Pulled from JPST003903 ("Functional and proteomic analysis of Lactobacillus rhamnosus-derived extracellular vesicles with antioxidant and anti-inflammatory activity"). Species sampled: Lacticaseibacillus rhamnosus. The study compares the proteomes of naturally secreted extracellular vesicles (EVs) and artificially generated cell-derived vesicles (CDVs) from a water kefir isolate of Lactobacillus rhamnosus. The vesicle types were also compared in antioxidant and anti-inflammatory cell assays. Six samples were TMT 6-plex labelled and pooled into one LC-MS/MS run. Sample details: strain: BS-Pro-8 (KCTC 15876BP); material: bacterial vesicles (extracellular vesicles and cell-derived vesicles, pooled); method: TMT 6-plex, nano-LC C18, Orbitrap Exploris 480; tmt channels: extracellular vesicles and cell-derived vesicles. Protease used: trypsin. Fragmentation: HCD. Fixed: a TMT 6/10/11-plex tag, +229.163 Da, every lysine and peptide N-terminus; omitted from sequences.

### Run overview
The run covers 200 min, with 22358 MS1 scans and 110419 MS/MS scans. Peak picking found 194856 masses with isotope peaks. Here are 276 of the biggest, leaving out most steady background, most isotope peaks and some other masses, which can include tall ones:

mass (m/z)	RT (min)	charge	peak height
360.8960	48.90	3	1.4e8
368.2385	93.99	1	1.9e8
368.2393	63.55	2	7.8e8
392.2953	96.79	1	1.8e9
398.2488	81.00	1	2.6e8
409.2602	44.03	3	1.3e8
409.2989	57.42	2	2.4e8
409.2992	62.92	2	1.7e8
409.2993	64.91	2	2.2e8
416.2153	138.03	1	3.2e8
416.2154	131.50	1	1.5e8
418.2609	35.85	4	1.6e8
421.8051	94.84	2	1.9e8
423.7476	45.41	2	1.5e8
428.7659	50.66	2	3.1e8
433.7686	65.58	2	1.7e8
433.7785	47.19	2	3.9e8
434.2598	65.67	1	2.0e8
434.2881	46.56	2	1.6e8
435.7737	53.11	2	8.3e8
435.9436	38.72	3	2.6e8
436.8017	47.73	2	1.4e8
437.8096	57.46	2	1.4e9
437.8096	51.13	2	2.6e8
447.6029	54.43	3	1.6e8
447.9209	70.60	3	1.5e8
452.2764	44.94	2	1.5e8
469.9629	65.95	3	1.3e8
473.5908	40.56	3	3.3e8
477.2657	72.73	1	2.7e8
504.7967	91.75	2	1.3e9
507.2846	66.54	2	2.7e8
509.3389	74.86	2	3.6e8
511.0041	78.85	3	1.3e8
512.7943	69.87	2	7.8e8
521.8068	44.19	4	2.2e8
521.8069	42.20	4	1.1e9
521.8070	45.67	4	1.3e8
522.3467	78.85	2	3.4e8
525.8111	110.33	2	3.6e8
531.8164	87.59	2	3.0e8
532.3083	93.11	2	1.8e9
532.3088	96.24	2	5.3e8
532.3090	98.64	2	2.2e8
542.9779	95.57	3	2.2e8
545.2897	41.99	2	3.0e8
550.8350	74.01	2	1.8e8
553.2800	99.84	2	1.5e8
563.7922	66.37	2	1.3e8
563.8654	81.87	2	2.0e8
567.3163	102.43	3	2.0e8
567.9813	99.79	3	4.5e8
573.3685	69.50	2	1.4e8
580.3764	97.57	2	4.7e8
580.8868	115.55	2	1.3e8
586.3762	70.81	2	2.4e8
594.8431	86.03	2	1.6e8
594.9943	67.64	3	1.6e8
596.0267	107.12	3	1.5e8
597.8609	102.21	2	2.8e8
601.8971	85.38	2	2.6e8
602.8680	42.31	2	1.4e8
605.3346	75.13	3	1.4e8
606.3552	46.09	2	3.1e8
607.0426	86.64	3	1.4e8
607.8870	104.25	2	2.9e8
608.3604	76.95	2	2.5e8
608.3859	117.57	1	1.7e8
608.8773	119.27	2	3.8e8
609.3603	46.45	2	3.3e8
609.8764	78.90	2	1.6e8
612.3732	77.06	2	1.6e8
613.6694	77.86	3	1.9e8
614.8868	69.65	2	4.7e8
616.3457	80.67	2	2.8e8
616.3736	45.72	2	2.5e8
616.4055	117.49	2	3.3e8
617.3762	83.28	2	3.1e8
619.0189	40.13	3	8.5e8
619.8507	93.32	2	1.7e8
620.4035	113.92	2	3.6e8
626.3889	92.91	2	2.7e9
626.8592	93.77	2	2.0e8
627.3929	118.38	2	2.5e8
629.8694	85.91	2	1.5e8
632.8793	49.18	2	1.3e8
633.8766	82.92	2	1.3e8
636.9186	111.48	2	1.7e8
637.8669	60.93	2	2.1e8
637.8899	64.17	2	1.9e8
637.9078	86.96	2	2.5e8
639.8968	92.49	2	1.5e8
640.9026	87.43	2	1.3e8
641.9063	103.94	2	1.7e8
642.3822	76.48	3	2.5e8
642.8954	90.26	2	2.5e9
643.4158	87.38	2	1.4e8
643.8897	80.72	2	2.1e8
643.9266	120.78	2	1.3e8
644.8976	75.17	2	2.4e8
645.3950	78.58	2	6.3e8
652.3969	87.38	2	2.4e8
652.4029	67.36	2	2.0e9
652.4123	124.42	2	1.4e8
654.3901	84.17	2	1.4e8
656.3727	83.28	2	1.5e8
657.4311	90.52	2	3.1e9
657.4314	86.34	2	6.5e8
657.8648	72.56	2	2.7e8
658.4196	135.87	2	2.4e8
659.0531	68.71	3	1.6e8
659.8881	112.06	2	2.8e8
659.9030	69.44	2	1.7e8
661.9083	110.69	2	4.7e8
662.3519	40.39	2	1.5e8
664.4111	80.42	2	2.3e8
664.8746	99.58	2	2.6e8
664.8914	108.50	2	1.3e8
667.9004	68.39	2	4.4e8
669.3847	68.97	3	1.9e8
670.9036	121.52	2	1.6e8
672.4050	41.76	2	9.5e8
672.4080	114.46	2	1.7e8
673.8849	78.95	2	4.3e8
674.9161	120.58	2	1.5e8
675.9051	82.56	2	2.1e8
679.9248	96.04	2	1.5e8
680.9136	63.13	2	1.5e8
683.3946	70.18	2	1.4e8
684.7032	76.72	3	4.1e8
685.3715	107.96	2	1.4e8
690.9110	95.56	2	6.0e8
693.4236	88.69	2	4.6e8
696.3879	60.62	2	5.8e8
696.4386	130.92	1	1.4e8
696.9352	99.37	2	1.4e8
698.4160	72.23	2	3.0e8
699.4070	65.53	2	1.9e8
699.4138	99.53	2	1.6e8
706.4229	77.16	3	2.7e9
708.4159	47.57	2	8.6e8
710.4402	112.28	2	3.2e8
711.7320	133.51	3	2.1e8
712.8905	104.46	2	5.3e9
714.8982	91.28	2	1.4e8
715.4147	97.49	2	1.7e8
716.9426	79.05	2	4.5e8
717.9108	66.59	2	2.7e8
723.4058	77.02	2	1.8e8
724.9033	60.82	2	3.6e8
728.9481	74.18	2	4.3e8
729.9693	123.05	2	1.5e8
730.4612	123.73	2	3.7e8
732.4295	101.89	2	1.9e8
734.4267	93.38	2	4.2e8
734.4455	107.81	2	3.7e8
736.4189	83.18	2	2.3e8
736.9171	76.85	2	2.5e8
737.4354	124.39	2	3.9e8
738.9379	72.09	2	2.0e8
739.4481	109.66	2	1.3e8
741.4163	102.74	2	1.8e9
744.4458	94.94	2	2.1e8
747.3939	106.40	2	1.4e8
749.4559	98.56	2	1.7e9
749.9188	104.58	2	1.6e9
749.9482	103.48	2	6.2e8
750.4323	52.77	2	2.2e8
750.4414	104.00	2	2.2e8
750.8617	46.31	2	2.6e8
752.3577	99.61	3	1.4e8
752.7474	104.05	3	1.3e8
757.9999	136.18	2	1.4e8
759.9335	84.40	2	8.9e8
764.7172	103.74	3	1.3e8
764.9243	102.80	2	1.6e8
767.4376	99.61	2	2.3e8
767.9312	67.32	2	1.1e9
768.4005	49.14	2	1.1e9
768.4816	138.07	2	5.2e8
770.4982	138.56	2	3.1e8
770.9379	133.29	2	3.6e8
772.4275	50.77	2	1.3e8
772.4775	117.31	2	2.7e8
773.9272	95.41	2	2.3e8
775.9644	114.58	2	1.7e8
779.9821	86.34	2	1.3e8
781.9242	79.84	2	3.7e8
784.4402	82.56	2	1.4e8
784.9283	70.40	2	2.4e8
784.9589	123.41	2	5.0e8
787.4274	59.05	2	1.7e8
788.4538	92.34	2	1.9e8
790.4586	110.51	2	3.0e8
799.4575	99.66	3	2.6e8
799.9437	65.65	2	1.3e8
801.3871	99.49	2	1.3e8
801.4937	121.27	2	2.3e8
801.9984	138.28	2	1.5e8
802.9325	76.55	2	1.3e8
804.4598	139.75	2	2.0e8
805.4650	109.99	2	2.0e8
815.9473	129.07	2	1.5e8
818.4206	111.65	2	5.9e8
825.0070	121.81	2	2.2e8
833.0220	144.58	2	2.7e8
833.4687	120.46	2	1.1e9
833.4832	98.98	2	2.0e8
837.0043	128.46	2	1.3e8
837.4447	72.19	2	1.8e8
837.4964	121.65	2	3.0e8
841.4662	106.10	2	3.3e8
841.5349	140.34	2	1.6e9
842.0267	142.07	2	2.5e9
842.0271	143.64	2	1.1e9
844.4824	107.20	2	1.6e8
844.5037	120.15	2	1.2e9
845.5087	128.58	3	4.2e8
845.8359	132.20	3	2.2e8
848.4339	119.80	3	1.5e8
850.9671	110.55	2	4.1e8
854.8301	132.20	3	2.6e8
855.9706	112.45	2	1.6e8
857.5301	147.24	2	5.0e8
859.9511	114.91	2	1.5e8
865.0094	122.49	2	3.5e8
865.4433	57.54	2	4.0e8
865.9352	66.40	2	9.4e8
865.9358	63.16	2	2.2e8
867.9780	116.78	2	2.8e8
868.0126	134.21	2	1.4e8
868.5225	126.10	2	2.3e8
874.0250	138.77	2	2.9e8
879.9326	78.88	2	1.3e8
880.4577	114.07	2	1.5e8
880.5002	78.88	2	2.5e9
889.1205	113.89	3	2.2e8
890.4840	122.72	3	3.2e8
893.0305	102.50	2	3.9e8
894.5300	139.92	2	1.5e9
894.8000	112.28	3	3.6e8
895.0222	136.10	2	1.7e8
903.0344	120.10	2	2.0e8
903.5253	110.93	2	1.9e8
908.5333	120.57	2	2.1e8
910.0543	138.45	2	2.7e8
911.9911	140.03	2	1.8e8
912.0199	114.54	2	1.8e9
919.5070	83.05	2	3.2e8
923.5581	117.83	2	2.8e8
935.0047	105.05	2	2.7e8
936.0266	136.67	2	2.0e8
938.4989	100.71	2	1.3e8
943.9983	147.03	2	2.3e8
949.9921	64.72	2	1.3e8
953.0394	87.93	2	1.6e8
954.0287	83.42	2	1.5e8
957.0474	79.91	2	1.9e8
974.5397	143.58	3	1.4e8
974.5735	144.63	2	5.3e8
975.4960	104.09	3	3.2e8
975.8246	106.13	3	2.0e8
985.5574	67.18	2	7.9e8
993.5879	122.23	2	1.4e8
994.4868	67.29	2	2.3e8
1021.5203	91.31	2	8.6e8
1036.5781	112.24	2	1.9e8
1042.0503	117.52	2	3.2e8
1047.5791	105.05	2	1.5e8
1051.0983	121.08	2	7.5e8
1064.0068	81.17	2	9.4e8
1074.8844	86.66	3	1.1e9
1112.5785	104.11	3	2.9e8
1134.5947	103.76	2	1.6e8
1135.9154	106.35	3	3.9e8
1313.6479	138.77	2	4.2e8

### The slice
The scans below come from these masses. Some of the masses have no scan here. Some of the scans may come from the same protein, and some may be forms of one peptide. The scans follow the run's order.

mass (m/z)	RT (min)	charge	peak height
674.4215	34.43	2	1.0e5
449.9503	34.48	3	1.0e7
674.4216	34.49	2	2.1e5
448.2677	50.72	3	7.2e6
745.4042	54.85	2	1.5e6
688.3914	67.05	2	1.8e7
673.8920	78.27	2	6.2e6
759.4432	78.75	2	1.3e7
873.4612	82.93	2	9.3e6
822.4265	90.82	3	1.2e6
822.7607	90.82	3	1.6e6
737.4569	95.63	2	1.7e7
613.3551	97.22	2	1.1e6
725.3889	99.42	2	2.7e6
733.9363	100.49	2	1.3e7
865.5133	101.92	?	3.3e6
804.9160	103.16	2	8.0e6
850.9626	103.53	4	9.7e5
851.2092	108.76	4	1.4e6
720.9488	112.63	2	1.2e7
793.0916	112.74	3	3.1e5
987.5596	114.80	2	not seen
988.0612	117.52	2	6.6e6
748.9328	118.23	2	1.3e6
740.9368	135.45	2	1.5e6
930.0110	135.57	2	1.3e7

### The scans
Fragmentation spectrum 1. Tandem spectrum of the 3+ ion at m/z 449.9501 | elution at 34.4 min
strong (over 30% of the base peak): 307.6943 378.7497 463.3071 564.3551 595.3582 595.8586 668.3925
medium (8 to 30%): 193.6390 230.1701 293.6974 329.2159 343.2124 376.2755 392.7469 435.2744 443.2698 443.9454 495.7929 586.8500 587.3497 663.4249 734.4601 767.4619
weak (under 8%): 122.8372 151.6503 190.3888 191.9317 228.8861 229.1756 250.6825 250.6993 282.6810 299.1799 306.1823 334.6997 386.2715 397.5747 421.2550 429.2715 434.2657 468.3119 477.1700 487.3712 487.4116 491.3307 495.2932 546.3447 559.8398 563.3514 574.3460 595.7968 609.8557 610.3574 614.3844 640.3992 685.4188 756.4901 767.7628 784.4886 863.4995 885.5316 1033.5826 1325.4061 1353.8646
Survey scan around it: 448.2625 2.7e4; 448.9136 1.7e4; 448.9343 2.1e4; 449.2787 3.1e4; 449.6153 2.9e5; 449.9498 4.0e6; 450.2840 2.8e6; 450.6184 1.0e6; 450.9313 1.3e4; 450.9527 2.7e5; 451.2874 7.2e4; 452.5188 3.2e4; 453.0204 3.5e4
Sequence: RVEAVTSK
Probability: 99%
Other candidates: none close
From: Alanine--tRNA ligase (alaS, A0A7X2J7W1)
Peak assignments:
564.3551: y3
463.3071: y2
307.6943: b3++
668.3925: b4-NH3
376.2755: y1
230.1701: intact tag
392.7469: b5++
343.2124: b4++
734.4601: y5
443.9454: parent-H2O+++
767.4619: b5-NH3
193.6390: b1++
443.2698: b6++
663.4249: y4
685.4188: b4
784.4886: b5
282.6810: y3++
468.3119: b2-NH3
756.4901: a5
614.3844: b3
434.2657: b6-H2O++
546.3447: y3-H2O
885.5316: b6
334.6997: b4-NH3++
863.4995: y6
386.2715: b1
299.1799: b3-NH3++

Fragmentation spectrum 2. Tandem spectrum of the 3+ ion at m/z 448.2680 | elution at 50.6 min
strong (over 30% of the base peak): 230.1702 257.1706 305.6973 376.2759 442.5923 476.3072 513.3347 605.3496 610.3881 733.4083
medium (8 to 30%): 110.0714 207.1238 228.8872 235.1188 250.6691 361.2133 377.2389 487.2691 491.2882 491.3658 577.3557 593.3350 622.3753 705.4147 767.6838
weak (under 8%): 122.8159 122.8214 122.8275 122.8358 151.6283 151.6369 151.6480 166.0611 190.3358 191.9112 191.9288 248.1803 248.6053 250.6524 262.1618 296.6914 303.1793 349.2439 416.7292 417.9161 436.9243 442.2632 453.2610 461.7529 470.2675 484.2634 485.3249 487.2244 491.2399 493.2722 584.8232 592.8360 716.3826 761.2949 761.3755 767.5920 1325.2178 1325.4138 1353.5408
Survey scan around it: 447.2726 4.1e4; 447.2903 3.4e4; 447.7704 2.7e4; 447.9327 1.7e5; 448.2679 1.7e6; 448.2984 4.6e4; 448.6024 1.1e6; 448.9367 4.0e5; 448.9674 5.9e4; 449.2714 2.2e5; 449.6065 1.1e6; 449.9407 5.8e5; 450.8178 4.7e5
Sequence: FVEQPHK
Probability: 99%
Other candidates: none close
From: Alanine--tRNA ligase (alaS, A0A7X2J7W1)
Peak assignments:
376.2759: y1
605.3496: b3
513.3347: y2
610.3881: y3
257.1706: y2++
476.3072: b2
733.4083: b4
230.1702: intact tag
305.6973: y3++
442.5923: parent-NH3+++
377.2389: b1
110.0714: imm(H)
361.2133: y4-NH3++
207.1238: int PH-CO
705.4147: a4
235.1188: int PH
577.3557: a3
349.2439: a1
484.2634: b6++
716.3826: b4-NH3
442.2632: parent-H2O+++

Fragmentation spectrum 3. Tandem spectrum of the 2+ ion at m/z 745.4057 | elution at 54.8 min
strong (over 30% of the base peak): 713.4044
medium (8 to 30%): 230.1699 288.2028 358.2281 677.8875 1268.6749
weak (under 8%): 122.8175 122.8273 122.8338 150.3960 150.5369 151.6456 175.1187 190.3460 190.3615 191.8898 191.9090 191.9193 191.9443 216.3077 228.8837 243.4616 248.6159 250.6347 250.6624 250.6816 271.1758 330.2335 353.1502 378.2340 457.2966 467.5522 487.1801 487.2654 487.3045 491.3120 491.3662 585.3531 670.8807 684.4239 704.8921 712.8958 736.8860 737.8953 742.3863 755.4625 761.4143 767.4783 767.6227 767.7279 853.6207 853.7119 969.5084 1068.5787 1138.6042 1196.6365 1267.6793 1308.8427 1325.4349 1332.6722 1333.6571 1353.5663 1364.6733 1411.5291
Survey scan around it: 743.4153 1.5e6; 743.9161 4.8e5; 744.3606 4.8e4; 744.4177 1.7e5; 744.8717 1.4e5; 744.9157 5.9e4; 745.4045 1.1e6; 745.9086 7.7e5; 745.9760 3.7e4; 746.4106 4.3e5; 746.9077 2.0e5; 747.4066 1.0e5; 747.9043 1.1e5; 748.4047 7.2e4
Sequence: QVQVAGM[Oxidation]NELR
Probability: 99%
Other candidates: none close
From: Alanine--tRNA ligase (alaS, A0A7X2J7W1)
Peak assignments:
713.4044: parent-CH4SO++
358.2281: b1
230.1699: intact tag
288.2028: y2
175.1187: y1
969.5084: y9-CH4SO
1068.5787: y10-CH4SO
330.2335: a1
684.4239: b4
457.2966: b2
585.3531: b3
1138.6042: b9-CH4SO
755.4625: b5
271.1758: y2-NH3
742.3863: y7-CH4SO
736.8860: parent-NH3++

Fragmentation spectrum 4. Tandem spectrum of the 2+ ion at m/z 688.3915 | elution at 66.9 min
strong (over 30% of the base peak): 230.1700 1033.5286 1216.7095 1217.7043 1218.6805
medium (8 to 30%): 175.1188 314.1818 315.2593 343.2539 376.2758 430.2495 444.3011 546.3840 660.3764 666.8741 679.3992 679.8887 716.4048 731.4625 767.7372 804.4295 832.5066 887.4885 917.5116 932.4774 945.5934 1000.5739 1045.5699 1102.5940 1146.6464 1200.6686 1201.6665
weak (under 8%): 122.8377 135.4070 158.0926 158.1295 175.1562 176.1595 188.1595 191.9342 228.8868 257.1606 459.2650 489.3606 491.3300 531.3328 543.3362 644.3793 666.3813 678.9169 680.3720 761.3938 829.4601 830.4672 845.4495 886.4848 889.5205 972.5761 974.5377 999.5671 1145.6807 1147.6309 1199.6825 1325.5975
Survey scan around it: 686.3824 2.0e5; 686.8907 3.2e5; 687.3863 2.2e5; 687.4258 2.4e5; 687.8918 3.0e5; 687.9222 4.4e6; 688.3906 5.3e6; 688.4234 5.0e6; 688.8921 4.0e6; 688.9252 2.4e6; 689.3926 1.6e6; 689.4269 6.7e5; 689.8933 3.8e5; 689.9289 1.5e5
Sequence: ITSESGIGAGVR
Probability: 99%
Other candidates: none close
From: Alanine--tRNA ligase (alaS, A0A7X2J7W1)
Peak assignments:
230.1700: intact tag
1033.5286: y11
343.2539: b1
175.1188: y1
315.2593: a1
716.4048: y8
804.4295: b6
1102.5940: b10
660.3764: b4
932.4774: y10
1201.6665: b11
917.5116: b7
314.1818: y3-NH3
444.3011: b2
1045.5699: b9
974.5377: b8
459.2650: y5
845.4495: y9
158.0926: y1-NH3
889.5205: a7
257.1606: y2-NH3
531.3328: b3

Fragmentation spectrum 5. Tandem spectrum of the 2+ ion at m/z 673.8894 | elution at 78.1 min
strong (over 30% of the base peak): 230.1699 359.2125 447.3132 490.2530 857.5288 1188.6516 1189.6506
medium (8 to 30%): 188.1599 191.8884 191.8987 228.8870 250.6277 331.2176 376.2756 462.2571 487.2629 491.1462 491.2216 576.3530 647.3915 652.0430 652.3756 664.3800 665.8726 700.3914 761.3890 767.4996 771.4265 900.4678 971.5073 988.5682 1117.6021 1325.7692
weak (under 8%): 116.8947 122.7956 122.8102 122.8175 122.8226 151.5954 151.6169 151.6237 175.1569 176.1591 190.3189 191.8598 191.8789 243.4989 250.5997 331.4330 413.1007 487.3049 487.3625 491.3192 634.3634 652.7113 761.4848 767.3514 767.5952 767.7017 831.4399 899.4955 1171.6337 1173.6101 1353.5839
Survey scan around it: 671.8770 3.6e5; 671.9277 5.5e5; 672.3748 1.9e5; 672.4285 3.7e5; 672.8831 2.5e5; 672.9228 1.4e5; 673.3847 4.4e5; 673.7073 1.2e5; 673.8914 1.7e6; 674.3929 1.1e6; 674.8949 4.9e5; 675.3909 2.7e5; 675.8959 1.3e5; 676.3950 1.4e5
Sequence: EMPIAEAK
Probability: 99%
Other candidates: none close
From: Alanine--tRNA ligase (alaS, A0A7X2J7W1)
Peak assignments:
857.5288: y6
490.2530: b2
230.1699: intact tag
359.2125: b1
447.3132: y2
376.2756: y1
647.3915: y4
900.4678: b6
988.5682: y7
462.2571: a2
331.2176: a1
700.3914: b4
576.3530: y3
971.5073: b7
771.4265: b5

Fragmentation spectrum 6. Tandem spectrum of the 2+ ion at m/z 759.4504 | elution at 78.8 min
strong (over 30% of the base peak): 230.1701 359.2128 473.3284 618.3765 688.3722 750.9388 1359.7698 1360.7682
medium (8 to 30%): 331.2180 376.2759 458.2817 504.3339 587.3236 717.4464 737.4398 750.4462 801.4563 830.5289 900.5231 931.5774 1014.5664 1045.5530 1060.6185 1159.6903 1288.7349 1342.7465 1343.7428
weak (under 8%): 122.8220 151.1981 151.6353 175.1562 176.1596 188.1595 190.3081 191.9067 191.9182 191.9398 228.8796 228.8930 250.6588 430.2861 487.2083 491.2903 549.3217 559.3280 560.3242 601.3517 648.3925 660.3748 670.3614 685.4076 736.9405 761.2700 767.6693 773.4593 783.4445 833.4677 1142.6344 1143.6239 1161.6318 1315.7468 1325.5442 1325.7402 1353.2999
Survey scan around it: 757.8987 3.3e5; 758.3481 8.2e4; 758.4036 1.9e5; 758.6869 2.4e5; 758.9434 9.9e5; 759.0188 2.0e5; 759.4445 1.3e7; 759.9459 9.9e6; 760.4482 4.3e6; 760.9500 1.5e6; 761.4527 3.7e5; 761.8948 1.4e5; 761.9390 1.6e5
Sequence: EVETIVNQK
Probability: 99%
Other candidates: none close
From: Alanine--tRNA ligase (alaS, A0A7X2J7W1)
Peak assignments:
230.1701: intact tag
750.9388: parent-NH3++
359.2128: b1
618.3765: y3
688.3722: b4
717.4464: y4
900.5231: b6
587.3236: b3
801.4563: b5
376.2759: y1
931.5774: y6
1060.6185: y7
458.2817: b2
1159.6903: y8
750.4462: parent-H2O++
504.3339: y2
331.2180: a1
830.5289: y5
1014.5664: b7
1142.6344: b8
783.4445: b5-H2O
430.2861: a2
773.4593: a5
559.3280: a3
670.3614: b4-H2O
660.3748: a4
601.3517: y3-NH3
Probably mixed in: TFAVGQPDPK (2+, m/z 759.44): y2 473.3284, b3 549.3217, b4 648.3925, y4 685.4076, b6 833.4677, b8 1045.5530

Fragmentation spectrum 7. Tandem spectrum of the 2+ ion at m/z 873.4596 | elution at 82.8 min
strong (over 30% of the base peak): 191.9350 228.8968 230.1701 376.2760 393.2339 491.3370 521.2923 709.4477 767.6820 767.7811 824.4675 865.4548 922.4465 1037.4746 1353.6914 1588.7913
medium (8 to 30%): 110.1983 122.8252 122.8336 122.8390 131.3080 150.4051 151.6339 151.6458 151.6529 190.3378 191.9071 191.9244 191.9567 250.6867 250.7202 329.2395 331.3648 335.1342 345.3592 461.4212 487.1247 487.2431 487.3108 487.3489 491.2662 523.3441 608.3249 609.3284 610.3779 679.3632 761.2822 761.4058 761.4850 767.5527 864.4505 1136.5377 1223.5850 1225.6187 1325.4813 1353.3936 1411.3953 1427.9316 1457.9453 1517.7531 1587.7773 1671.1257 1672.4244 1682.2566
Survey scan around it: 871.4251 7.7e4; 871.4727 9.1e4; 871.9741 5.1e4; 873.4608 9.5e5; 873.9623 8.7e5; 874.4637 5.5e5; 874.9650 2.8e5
Sequence: YGASAQDDVSFK
Probability: 99%
Other candidates: none close
From: Alanine--tRNA ligase (alaS, A0A7X2J7W1)
Peak assignments:
230.1701: intact tag
1037.4746: b8
824.4675: y5
709.4477: y4
376.2760: y1
922.4465: b7
521.2923: b3
1353.6914: y11
393.2339: b1
610.3779: y3
1223.5850: b10
523.3441: y2
1136.5377: b9
1225.6187: y9
679.3632: b5
608.3249: b4
864.4505: parent-H2O++

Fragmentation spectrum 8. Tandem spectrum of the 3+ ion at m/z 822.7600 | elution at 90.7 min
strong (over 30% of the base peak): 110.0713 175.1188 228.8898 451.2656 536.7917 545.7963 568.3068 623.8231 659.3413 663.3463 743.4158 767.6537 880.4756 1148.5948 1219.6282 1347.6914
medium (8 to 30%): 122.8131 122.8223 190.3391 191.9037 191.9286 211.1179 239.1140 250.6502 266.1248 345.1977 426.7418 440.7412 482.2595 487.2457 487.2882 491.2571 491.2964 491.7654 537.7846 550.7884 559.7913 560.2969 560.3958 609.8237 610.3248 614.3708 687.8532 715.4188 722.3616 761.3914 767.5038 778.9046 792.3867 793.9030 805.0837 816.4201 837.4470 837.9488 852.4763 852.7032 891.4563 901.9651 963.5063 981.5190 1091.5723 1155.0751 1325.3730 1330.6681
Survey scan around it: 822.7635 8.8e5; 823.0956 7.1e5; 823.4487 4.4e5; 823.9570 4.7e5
Sequence: DVLGEHTHQAGSLVEPDYLR as its M+1 isotope
Probability: 99%
Other candidates: none close
From: Alanine--tRNA ligase (alaS, A0A7X2J7W1)
Peak assignments:
110.0713: imm(H)
1219.6282: y11
623.8231: b9++
743.4158: b5
451.2656: y3
663.3463: y5
1148.5948: y10
880.4756: b6
1347.6914: y12
659.3413: b10++
175.1188: y1
778.9046: b13-H2O++
550.7884: b8-H2O++
816.4201: parent-H2O+++
722.3616: b12-H2O++
891.4563: y7
963.5063: b7-H2O
266.1248: int HQ
560.2969: b8++ M+1
1330.6681: y12-NH3
345.1977: b1
901.9651: b15++
792.3867: y6
981.5190: b7
440.7412: b6++
852.4763: a6
559.7913: b8++
687.8532: b11++
715.4188: a5
482.2595: b7-H2O++
211.1179: int HT-CO
837.9488: b14++ M+1
610.3248: y11++
239.1140: int HT
614.3708: b4
1091.5723: y9
837.4470: b14++

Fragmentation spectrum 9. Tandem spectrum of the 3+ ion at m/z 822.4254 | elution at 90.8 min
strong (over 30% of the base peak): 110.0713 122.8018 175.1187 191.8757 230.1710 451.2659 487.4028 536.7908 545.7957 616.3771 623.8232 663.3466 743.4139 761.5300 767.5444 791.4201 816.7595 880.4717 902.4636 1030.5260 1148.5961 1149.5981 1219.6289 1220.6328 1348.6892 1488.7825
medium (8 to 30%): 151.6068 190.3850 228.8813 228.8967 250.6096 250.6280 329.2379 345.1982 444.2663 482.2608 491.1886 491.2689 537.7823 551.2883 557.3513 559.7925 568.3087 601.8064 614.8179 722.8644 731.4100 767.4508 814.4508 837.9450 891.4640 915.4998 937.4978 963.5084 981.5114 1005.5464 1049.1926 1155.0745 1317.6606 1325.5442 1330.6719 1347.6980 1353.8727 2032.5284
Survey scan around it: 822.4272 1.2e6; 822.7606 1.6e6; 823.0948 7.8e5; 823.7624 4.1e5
Sequence: DVLGEHTHQAGSLVEPDYLR
Probability: 99%
Other candidates: none close
From: Alanine--tRNA ligase (alaS, A0A7X2J7W1)
Peak assignments:
110.0713: imm(H)
743.4139: b5
1219.6289: y11
451.2659: y3
230.1710: intact tag
175.1187: y1
623.8232: b9++
1149.5981: y10 M+1
1148.5961: y10
663.3466: y5
880.4717: b6
816.7595: parent-NH3+++
1347.6980: y12
559.7925: b8++
345.1982: b1
722.8644: b12-NH3++
537.7823: y9-NH3++
963.5084: b7-H2O
1330.6719: y12-NH3
1317.6606: b10
444.2663: b2
482.2608: b7-H2O++
981.5114: b7
491.2689: b7++
601.8064: y11-NH3++
557.3513: b3
891.4640: y7
614.8179: b9-H2O++

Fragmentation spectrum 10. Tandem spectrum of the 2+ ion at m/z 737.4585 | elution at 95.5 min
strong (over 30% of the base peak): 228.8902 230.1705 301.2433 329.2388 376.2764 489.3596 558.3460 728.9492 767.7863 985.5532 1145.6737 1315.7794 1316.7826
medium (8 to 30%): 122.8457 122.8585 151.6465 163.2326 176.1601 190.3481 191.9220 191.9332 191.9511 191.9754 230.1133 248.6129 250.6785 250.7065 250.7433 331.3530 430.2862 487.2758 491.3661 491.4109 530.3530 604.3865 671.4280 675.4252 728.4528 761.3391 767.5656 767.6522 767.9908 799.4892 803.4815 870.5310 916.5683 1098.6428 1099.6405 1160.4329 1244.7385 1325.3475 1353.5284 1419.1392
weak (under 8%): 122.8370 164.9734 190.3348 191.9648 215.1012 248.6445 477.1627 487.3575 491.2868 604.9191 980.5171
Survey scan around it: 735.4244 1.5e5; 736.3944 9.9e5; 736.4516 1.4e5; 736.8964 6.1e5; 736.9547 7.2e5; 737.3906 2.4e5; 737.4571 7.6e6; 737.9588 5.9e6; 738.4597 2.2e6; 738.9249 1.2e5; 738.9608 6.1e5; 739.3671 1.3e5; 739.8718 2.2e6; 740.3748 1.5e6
Sequence: VTQLQADLK
Probability: 99%
Other candidates: none close
From: Alanine--tRNA ligase (alaS, A0A7X2J7W1)
Peak assignments:
489.3596: y2
230.1705: intact tag
329.2388: b1
985.5532: b7
1145.6737: y8
558.3460: b3
301.2433: a1
376.2764: y1
728.9492: parent-NH3++
803.4815: y5
675.4252: y4
916.5683: y6
671.4280: b4
799.4892: b5
604.3865: y3
430.2862: b2
870.5310: b6
728.4528: parent-H2O++
1099.6405: b8 M+1
530.3530: a3
1098.6428: b8
230.1133: int TQ

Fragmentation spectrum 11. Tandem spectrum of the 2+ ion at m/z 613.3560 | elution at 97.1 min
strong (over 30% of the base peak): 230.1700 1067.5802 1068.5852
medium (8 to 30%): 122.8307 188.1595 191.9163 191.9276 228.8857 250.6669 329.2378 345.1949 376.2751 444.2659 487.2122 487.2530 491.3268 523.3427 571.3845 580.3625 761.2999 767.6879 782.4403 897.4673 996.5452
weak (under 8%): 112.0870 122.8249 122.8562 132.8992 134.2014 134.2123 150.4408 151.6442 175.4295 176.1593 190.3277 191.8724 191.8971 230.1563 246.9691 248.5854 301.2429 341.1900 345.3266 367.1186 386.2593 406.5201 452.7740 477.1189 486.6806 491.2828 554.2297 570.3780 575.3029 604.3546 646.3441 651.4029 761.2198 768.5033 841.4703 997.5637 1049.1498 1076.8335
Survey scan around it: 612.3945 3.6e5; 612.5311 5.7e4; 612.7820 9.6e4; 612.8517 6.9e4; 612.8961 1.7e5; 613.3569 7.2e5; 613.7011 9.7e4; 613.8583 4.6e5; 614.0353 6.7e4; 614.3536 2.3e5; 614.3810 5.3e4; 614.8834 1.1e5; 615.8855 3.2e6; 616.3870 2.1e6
Sequence: VDMAGFK
Probability: 99%
Other candidates: none close
From: Alanine--tRNA ligase (alaS, A0A7X2J7W1)
Peak assignments:
230.1700: intact tag
444.2659: b2
329.2378: b1
376.2751: y1
897.4673: y6
782.4403: y5
580.3625: y3
523.3427: y2
646.3441: b4
301.2429: a1
651.4029: y4
575.3029: b3
604.3546: parent-H2O++

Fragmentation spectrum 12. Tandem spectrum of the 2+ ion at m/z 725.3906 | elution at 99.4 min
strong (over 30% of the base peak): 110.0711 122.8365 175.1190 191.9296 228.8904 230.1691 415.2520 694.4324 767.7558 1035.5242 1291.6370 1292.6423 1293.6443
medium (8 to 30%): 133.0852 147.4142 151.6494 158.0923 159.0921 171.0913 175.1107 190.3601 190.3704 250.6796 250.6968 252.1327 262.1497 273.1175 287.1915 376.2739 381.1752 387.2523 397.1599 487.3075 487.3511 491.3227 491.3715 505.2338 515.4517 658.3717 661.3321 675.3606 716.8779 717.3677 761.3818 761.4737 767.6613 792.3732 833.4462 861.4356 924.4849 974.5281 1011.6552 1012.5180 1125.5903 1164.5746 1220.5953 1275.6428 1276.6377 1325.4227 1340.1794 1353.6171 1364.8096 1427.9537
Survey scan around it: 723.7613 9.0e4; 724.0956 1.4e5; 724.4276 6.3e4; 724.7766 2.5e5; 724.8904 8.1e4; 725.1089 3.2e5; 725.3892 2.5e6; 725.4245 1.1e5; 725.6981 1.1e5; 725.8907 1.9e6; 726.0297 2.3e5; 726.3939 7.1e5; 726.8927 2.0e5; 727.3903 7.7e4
Sequence: GQPYWLSVDR
Probability: 80%
Other candidates: none close
From: Alanine--tRNA ligase (alaS, A0A7X2J7W1), if the peptide is right
Peak assignments:
175.1190: y1
415.2520: b2
1035.5242: y8
230.1691: intact tag
387.2523: a2
861.4356: b5
675.3606: b4
716.8779: parent-NH3++
287.1915: b1
974.5281: b6
159.0921: imm(W)
1275.6428: b9
833.4462: a5
158.0923: y1-NH3
273.1175: y2-NH3

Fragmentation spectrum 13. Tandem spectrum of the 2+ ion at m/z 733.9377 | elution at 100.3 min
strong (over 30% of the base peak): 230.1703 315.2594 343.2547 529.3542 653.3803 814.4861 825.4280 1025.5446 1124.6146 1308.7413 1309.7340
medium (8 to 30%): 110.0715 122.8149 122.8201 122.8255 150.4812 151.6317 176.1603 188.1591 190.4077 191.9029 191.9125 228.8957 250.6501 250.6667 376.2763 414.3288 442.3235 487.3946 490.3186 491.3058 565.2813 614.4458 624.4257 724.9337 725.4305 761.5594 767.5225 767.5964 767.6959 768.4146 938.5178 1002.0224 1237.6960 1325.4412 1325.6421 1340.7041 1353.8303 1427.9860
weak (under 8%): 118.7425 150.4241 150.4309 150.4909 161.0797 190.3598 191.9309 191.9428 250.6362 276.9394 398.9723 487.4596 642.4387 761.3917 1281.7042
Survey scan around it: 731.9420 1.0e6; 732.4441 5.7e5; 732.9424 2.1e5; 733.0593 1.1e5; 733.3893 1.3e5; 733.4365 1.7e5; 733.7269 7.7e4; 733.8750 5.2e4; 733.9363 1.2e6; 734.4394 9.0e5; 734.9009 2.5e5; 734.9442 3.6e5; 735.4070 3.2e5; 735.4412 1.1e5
Sequence: IVSIGDYNK
Probability: 99%
Other candidates: none close
From: Alanine--tRNA ligase (alaS, A0A7X2J7W1)
Peak assignments:
230.1703: intact tag
653.3803: y3
343.2547: b1
814.4861: b6
1124.6146: y8
1025.5446: y7
529.3542: b3
825.4280: y5
315.2594: a1
442.3235: b2
376.2763: y1
938.5178: y6
725.4305: parent-H2O++ M+1
724.9337: parent-H2O++
490.3186: y2
614.4458: a4
624.4257: b4-H2O
768.4146: y4
414.3288: a2
642.4387: b4

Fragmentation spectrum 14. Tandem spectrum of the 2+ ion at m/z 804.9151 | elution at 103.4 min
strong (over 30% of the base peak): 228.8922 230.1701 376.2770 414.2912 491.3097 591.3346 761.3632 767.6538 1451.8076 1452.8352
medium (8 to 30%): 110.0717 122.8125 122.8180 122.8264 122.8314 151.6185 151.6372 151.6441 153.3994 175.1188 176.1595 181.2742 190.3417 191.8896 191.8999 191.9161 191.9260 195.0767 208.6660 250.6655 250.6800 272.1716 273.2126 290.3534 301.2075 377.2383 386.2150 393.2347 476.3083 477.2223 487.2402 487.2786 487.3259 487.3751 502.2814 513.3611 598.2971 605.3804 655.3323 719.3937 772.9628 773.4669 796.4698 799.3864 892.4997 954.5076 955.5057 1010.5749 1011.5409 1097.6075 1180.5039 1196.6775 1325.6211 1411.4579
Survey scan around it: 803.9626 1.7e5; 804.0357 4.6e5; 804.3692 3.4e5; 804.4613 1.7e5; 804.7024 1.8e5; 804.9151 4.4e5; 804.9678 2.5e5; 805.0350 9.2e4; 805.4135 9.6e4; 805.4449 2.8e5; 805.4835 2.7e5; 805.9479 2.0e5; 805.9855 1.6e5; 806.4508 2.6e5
Sequence: YFDGSVIPDNPR
Probability: 90%
Other candidates: none close
From: Alanine--tRNA ligase (alaS, A0A7X2J7W1)
Peak assignments:
230.1701: intact tag
386.2150: y3
655.3323: b3
393.2347: b1
1011.5409: b7
272.1716: y2
175.1188: y1
955.5057: y9 M+1
799.3864: b5
598.2971: y5
954.5076: y9
Probably mixed in: AIVSYELTQK (2+, m/z 805.48): y1 376.2770, b2 414.2912, b3 513.3611, y3 605.3804, b6 892.4997, y6 1010.5749, y7 1097.6075, y8 1196.6775

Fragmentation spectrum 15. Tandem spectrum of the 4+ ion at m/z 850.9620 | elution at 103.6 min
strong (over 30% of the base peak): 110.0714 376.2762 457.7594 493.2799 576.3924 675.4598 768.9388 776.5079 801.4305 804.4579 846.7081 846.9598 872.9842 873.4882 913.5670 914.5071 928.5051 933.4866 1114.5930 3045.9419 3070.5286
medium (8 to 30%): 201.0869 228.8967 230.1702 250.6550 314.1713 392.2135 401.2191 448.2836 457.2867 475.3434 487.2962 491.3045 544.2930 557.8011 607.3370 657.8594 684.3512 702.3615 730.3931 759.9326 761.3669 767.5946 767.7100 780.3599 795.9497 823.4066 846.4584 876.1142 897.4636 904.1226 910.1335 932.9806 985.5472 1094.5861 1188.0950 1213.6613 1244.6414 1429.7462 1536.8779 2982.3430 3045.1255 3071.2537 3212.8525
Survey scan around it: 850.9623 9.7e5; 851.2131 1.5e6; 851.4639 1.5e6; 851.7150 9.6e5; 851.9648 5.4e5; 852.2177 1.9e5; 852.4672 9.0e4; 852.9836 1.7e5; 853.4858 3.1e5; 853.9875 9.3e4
Sequence: AQDGTVLAEVTDVQHAPNGQNLHTVTVK
Probability: 99%
Other candidates: none close
From: Alanine--tRNA ligase (alaS, A0A7X2J7W1)
Peak assignments:
768.9388: y12++
801.4305: b6
776.5079: y5
804.4579: y13++
576.3924: y3
110.0714: imm(H)
675.4598: y4
873.4882: y14++ M+1
846.7081: parent-NH3++++
846.9598: parent-NH3++++ M+1
872.9842: y14++
1114.5930: b9
914.5071: b7
376.2762: y1
913.5670: y6
933.4866: b16++ M+1
928.5051: y15-NH3++
1244.6414: b22++
702.3615: b5
759.9326: y12-H2O++
932.9806: b16++
544.2930: b3
448.2836: y6-H2O++
475.3434: y2
897.4636: b15++
1094.5861: y18++
985.5472: b8
1536.8779: y12
846.4584: parent-H2O++++
457.2867: y6++
1213.6613: b10
1429.7462: b12
201.0869: int AE
314.1713: int LAE
1188.0950: b21++
795.9497: y13-NH3++
684.3512: b5-H2O
230.1702: intact tag

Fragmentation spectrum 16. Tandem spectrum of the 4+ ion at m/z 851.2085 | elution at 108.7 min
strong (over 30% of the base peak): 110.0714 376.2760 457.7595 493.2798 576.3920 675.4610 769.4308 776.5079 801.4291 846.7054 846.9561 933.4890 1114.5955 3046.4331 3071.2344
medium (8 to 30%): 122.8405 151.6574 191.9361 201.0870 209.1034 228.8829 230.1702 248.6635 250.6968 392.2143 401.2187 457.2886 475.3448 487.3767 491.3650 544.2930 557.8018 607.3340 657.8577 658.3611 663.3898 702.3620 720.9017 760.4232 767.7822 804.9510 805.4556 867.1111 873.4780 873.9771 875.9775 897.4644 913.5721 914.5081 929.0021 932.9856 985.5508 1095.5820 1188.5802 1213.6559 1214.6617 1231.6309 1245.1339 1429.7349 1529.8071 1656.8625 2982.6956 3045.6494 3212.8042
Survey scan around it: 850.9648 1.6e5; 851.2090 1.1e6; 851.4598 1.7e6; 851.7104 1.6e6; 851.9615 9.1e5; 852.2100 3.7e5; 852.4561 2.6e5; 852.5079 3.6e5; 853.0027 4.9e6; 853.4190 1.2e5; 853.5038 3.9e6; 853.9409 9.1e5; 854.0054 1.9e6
Against scan 15, the neutral mass is about 0.99 Da heavier. The peaks in common include scan 15's b16++, y1, y2, y3, y4, y5, y6 and y6++. Shifted by that mass, divided by the ion's charge: scan 15's b21++ to 1188.5802, b22++ to 1245.1339, y12++ to 769.4308, y13++ to 804.9510, y14++ to 873.4780.
Sequence: AQDGTVLAEVTDVQHAPN[Deamidated]GQNLHTVTVK
Probability: 98%
Other candidates: none close
From: Alanine--tRNA ligase (alaS, A0A7X2J7W1)
Peak assignments:
769.4308: y12++
776.5079: y5
110.0714: imm(H)
576.3920: y3
801.4291: b6
675.4610: y4
846.7054: parent-H2O++++
846.9561: parent-NH3++++
933.4890: b16++ M+1
376.2760: y1
1114.5955: b9
914.5081: b7
760.4232: y12-H2O++
897.4644: b15++
1245.1339: b22++
209.1034: int HA
805.4556: y13++ M+1
873.9771: y14++ M+1
457.2886: y6++
663.3898: y10++
932.9856: b16++
913.5721: y6
544.2930: b3
702.3620: b5
475.3448: y2
804.9510: y13++
1429.7349: b12
985.5508: b8
1656.8625: b14
230.1702: intact tag
720.9017: y11++
873.4780: y14++
658.3611: y16+++
1214.6617: b10 M+1
1188.5802: b21++
1213.6559: b10
929.0021: y15-NH3++
201.0870: int AE

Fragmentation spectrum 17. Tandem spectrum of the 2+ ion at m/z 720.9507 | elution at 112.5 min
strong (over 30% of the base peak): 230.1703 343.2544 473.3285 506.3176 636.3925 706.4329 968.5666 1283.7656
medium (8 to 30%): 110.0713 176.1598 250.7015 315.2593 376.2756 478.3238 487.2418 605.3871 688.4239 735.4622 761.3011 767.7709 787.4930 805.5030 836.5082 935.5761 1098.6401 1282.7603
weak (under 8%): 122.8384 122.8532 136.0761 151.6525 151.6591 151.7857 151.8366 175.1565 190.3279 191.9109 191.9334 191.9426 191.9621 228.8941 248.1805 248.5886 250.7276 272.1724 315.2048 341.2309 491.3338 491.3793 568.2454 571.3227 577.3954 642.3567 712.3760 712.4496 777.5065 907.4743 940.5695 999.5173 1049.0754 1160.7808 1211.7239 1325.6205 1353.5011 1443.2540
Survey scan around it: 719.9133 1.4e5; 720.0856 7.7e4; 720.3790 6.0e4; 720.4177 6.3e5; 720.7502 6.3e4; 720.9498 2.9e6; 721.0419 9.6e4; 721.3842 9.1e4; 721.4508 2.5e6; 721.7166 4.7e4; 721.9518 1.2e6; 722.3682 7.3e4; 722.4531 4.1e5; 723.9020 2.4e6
Sequence: LYVTVYPK
Probability: 99%
Other candidates: none close
From: Alanine--tRNA ligase (alaS, A0A7X2J7W1)
Peak assignments:
473.3285: y2
230.1703: intact tag
343.2544: b1
506.3176: b2
636.3925: y3
706.4329: b4
968.5666: b6
605.3871: b3
805.5030: b5
836.5082: y5
1098.6401: y7
315.2593: a1
376.2756: y1
935.5761: y6
787.4930: b5-H2O
735.4622: y4
688.4239: b4-H2O
478.3238: a2
577.3954: a3
777.5065: a5
940.5695: a6
136.0761: imm(Y)

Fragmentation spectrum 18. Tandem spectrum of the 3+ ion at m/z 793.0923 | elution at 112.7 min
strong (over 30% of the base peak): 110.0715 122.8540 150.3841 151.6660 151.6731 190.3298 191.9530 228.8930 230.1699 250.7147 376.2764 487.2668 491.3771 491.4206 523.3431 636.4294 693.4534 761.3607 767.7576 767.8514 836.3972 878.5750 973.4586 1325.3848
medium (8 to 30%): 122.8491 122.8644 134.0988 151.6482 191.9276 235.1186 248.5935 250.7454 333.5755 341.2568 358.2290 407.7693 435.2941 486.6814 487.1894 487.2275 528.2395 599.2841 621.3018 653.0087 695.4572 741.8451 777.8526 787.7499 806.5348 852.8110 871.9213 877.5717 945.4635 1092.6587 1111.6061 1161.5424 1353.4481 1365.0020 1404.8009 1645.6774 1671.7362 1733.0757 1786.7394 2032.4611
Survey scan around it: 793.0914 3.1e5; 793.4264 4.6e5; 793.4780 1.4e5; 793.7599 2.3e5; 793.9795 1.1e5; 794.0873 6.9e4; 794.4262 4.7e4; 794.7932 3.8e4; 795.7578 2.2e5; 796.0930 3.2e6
Sequence: EFDGGTHPTNTNALGLFK
Probability: 99%
Other candidates: none close
From: Alanine--tRNA ligase (alaS, A0A7X2J7W1)
Peak assignments:
693.4534: y4
973.4586: b7
836.3972: b6
110.0715: imm(H)
376.2764: y1
523.3431: y2
230.1699: intact tag
636.4294: y3
945.4635: a7
806.5348: y5
877.5717: y6
487.2275: b7++
741.8451: b12-H2O++
1092.6587: y8
621.3018: b3
777.8526: b13-NH3++
1404.8009: y11
528.2395: int PTNTN

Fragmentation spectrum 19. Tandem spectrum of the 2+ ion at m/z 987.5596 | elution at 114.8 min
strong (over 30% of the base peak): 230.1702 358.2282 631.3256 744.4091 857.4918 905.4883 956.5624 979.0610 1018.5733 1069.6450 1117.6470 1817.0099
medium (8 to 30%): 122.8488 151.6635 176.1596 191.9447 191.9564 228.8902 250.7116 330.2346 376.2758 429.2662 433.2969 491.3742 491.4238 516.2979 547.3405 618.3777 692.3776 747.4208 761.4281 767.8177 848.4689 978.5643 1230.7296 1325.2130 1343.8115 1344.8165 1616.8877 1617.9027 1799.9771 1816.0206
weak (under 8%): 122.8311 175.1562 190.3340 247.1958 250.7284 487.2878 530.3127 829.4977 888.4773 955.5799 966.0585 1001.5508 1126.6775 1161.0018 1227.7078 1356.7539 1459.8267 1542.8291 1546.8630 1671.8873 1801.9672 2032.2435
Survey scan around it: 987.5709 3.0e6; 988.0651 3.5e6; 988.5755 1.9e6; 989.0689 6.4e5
Sequence: QASDILVLGTEANGK
Probability: 90%
Other candidates: none close
From: Alanine--tRNA ligase (alaS, A0A7X2J7W1)
Peak assignments:
631.3256: b4
905.4883: y7
956.5624: b7
857.4918: b6
230.1702: intact tag
1018.5733: y8
744.4091: b5
979.0610: parent-NH3++
358.2282: b1
1069.6450: b8
1117.6470: y9
1230.7296: y10
618.3777: y4
433.2969: y2
429.2662: b2
547.3405: y3
1344.8165: y11 M+1
1343.8115: y11
978.5643: parent-H2O++
330.2346: a1
747.4208: y5
376.2758: y1
516.2979: b3
848.4689: y6
1356.7539: b11
1126.6775: b9
829.4977: a6
1227.7078: b10
1001.5508: y8-NH3
530.3127: y3-NH3

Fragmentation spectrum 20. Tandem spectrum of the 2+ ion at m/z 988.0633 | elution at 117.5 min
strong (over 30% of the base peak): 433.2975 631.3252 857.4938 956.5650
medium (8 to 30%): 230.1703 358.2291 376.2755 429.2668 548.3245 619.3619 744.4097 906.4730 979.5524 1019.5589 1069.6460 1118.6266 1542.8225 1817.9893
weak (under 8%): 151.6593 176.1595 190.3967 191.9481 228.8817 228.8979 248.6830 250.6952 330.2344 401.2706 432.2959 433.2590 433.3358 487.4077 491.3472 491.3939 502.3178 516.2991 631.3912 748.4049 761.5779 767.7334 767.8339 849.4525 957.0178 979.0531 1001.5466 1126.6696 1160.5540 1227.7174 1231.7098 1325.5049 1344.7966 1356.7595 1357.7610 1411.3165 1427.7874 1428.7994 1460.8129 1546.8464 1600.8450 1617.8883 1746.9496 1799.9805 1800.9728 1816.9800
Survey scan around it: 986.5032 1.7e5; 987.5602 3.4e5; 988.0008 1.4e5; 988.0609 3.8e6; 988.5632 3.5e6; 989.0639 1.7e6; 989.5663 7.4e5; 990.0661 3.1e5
Compared with scan 19, the neutral mass is about 1.01 Da heavier. Shared peaks include scan 19's b6, b7, b8, b9, b10, b11, y1 and y2. Moved by the same mass: scan 19's y8 to 1019.5589, y10 to 1231.7098, y11 to 1344.7966.
Sequence: QASDILVLGTEAN[Deamidated]GK
Probability: 99%
Other candidates: none close
From: Alanine--tRNA ligase (alaS, A0A7X2J7W1)
Peak assignments:
433.2975: y2
631.3252: b4
857.4938: b6
956.5650: b7
230.1703: intact tag
744.4097: b5
548.3245: y3
1019.5589: y8
906.4730: y7
358.2291: b1
1069.6460: b8
1542.8225: b13
619.3619: y4
979.5524: parent-NH3++
429.2668: b2
1118.6266: y9
376.2755: y1
1231.7098: y10
516.2991: b3
1344.7966: y11
979.0531: parent-H2O++
1617.8883: y14
748.4049: y5
1428.7994: b12 M+1
1357.7610: b11 M+1
849.4525: y6
1126.6696: b9
1356.7595: b11
1427.7874: b12
330.2344: a1
1546.8464: y13
1227.7174: b10
1001.5466: y8-H2O
401.2706: a2

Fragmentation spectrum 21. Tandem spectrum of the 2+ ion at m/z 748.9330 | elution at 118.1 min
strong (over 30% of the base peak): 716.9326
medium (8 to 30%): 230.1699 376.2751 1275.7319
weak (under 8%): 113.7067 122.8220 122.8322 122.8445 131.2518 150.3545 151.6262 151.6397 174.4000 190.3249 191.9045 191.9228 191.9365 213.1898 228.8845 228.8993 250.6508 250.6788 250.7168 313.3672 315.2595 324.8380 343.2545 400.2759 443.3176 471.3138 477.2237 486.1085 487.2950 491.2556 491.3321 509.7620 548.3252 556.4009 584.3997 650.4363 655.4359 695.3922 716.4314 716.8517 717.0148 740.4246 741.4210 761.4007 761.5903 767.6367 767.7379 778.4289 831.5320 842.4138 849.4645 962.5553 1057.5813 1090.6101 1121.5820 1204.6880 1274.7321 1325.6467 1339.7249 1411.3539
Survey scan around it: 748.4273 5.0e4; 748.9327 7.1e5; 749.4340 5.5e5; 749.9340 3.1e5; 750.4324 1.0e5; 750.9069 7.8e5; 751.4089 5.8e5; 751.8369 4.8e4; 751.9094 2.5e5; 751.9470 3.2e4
Sequence: LGAIAM[Oxidation]FGDK
Probability: 99%
Other candidates: none close
From: Alanine--tRNA ligase (alaS, A0A7X2J7W1)
Peak assignments:
716.9326: parent-CH4SO++
376.2751: y1
230.1699: intact tag
655.4359: b5
471.3138: b3
849.4645: y6-CH4SO
343.2545: b1
584.3997: b4
778.4289: y5-CH4SO
315.2595: a1
962.5553: y7-CH4SO
1090.6101: y9-CH4SO
548.3252: y3
1057.5813: b9-CH4SO
443.3176: a3
556.4009: a4
740.4246: parent-NH3++
1121.5820: b9
695.3922: y4
400.2759: b2

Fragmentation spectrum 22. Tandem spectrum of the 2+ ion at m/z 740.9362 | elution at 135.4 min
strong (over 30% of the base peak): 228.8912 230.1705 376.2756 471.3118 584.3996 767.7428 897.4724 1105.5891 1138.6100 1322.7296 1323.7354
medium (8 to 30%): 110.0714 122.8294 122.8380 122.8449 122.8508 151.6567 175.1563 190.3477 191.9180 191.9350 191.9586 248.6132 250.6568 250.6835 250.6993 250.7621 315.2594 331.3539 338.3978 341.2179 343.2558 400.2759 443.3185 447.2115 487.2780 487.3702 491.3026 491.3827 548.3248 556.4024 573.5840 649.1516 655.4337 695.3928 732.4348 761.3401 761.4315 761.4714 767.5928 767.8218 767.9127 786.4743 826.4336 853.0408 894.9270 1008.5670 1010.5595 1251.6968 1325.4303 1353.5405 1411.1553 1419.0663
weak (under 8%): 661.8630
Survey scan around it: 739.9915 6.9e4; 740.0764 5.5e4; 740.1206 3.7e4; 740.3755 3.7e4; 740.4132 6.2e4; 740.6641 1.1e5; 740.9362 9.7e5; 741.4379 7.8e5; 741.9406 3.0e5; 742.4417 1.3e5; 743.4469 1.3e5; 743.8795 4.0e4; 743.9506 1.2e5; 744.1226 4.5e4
Compared with scan 21, this peptide measures about 15.99 Da lighter. Shared peaks include scan 21's b1, b2, b3, b4, b5, y1, y3 and y4. Shifted by that mass: that scan's b9 to 1105.5891.
Sequence: LGAIAMFGDK
Probability: 99%
Other candidates: none close
From: Alanine--tRNA ligase (alaS, A0A7X2J7W1)
Peak assignments:
230.1705: intact tag
376.2756: y1
471.3118: b3
584.3996: b4
1138.6100: y9
1105.5891: b9
897.4724: y6
655.4337: b5
315.2594: a1
695.3928: y4
343.2558: b1
443.3185: a3
826.4336: y5
786.4743: b6
491.3026: y2
1010.5595: y7
548.3248: y3
556.4024: a4
400.2759: b2

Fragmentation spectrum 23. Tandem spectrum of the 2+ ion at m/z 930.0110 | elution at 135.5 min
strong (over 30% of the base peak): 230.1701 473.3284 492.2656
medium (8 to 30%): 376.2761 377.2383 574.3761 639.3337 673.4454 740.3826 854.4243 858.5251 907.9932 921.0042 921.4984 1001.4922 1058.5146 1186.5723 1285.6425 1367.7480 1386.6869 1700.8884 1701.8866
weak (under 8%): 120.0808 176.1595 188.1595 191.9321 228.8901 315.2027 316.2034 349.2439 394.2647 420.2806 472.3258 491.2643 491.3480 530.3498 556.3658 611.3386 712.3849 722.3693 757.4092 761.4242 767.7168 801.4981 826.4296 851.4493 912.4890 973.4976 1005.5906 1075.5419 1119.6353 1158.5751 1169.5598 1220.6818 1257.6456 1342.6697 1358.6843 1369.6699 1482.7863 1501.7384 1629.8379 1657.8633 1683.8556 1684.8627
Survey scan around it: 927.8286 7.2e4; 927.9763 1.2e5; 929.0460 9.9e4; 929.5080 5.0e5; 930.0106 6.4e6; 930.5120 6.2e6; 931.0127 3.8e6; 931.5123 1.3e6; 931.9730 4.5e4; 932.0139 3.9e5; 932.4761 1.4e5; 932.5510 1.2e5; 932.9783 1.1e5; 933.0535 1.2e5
Sequence: FDFTNFGQVTPK
Probability: 99%
Other candidates: none close
From: Alanine--tRNA ligase (alaS, A0A7X2J7W1)
Peak assignments:
473.3284: y2
230.1701: intact tag
492.2656: b2
574.3761: y3
1186.5723: b8
1285.6425: b9
1386.6869: b10
921.4984: parent-NH3++
854.4243: b5
858.5251: y6
1001.4922: b6
376.2761: y1
740.3826: b4
921.0042: parent-H2O++
639.3337: b3
377.2383: b1
673.4454: y4
1058.5146: b7
1367.7480: y10
973.4976: a6
1005.5906: y7
1220.6818: y9
349.2439: a1
1119.6353: y8
1158.5751: a8
1482.7863: y11
801.4981: y5
1369.6699: b10-NH3
611.3386: a3
826.4296: a5
120.0808: imm(F)
556.3658: y3-H2O
712.3849: a4
1257.6456: a9
722.3693: b4-H2O

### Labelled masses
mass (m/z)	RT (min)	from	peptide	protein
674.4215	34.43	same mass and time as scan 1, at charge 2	RVEAVTSK	alaS
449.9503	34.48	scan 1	RVEAVTSK	alaS
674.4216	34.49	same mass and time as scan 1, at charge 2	RVEAVTSK	alaS
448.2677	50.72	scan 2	FVEQPHK	alaS
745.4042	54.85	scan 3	QVQVAGM[Oxidation]NELR	alaS
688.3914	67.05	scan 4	ITSESGIGAGVR	alaS
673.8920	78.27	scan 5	EMPIAEAK	alaS
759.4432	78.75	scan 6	EVETIVNQK	alaS
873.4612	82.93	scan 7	YGASAQDDVSFK	alaS
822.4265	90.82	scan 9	DVLGEHTHQAGSLVEPDYLR	alaS
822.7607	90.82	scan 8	DVLGEHTHQAGSLVEPDYLR as its M+1 isotope	alaS
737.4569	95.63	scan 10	VTQLQADLK	alaS
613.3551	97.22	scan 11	VDMAGFK	alaS
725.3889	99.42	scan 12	GQPYWLSVDR (uncertain)	alaS, if the peptide is right
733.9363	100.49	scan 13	IVSIGDYNK	alaS
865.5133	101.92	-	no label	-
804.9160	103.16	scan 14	YFDGSVIPDNPR	alaS
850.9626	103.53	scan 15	AQDGTVLAEVTDVQHAPNGQNLHTVTVK	alaS
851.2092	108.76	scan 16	AQDGTVLAEVTDVQHAPN[Deamidated]GQNLHTVTVK	alaS
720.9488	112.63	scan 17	LYVTVYPK	alaS
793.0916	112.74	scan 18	EFDGGTHPTNTNALGLFK	alaS
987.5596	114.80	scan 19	QASDILVLGTEANGK	alaS
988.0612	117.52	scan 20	QASDILVLGTEAN[Deamidated]GK	alaS
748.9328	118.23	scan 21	LGAIAM[Oxidation]FGDK	alaS
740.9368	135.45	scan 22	LGAIAMFGDK	alaS
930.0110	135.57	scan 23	FDFTNFGQVTPK	alaS

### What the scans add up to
- Scans 1, 2, 3, 4, 5, 6, 7, 8, 9, 10, 11, 13, 14, 15, 16, 17, 18, 19, 20, 21, 22 and 23: 18 peptides of Alanine--tRNA ligase (alaS, A0A7X2J7W1). These scans cover residues 51-62, 125-132, 217-223, 266-277, 418-424, 516-543, 580-611, 615-623, 634-641, 643-652, 659-705, 737-745, 782-792 and 802-816 of its 881 residues. Scan 12 may belong here too.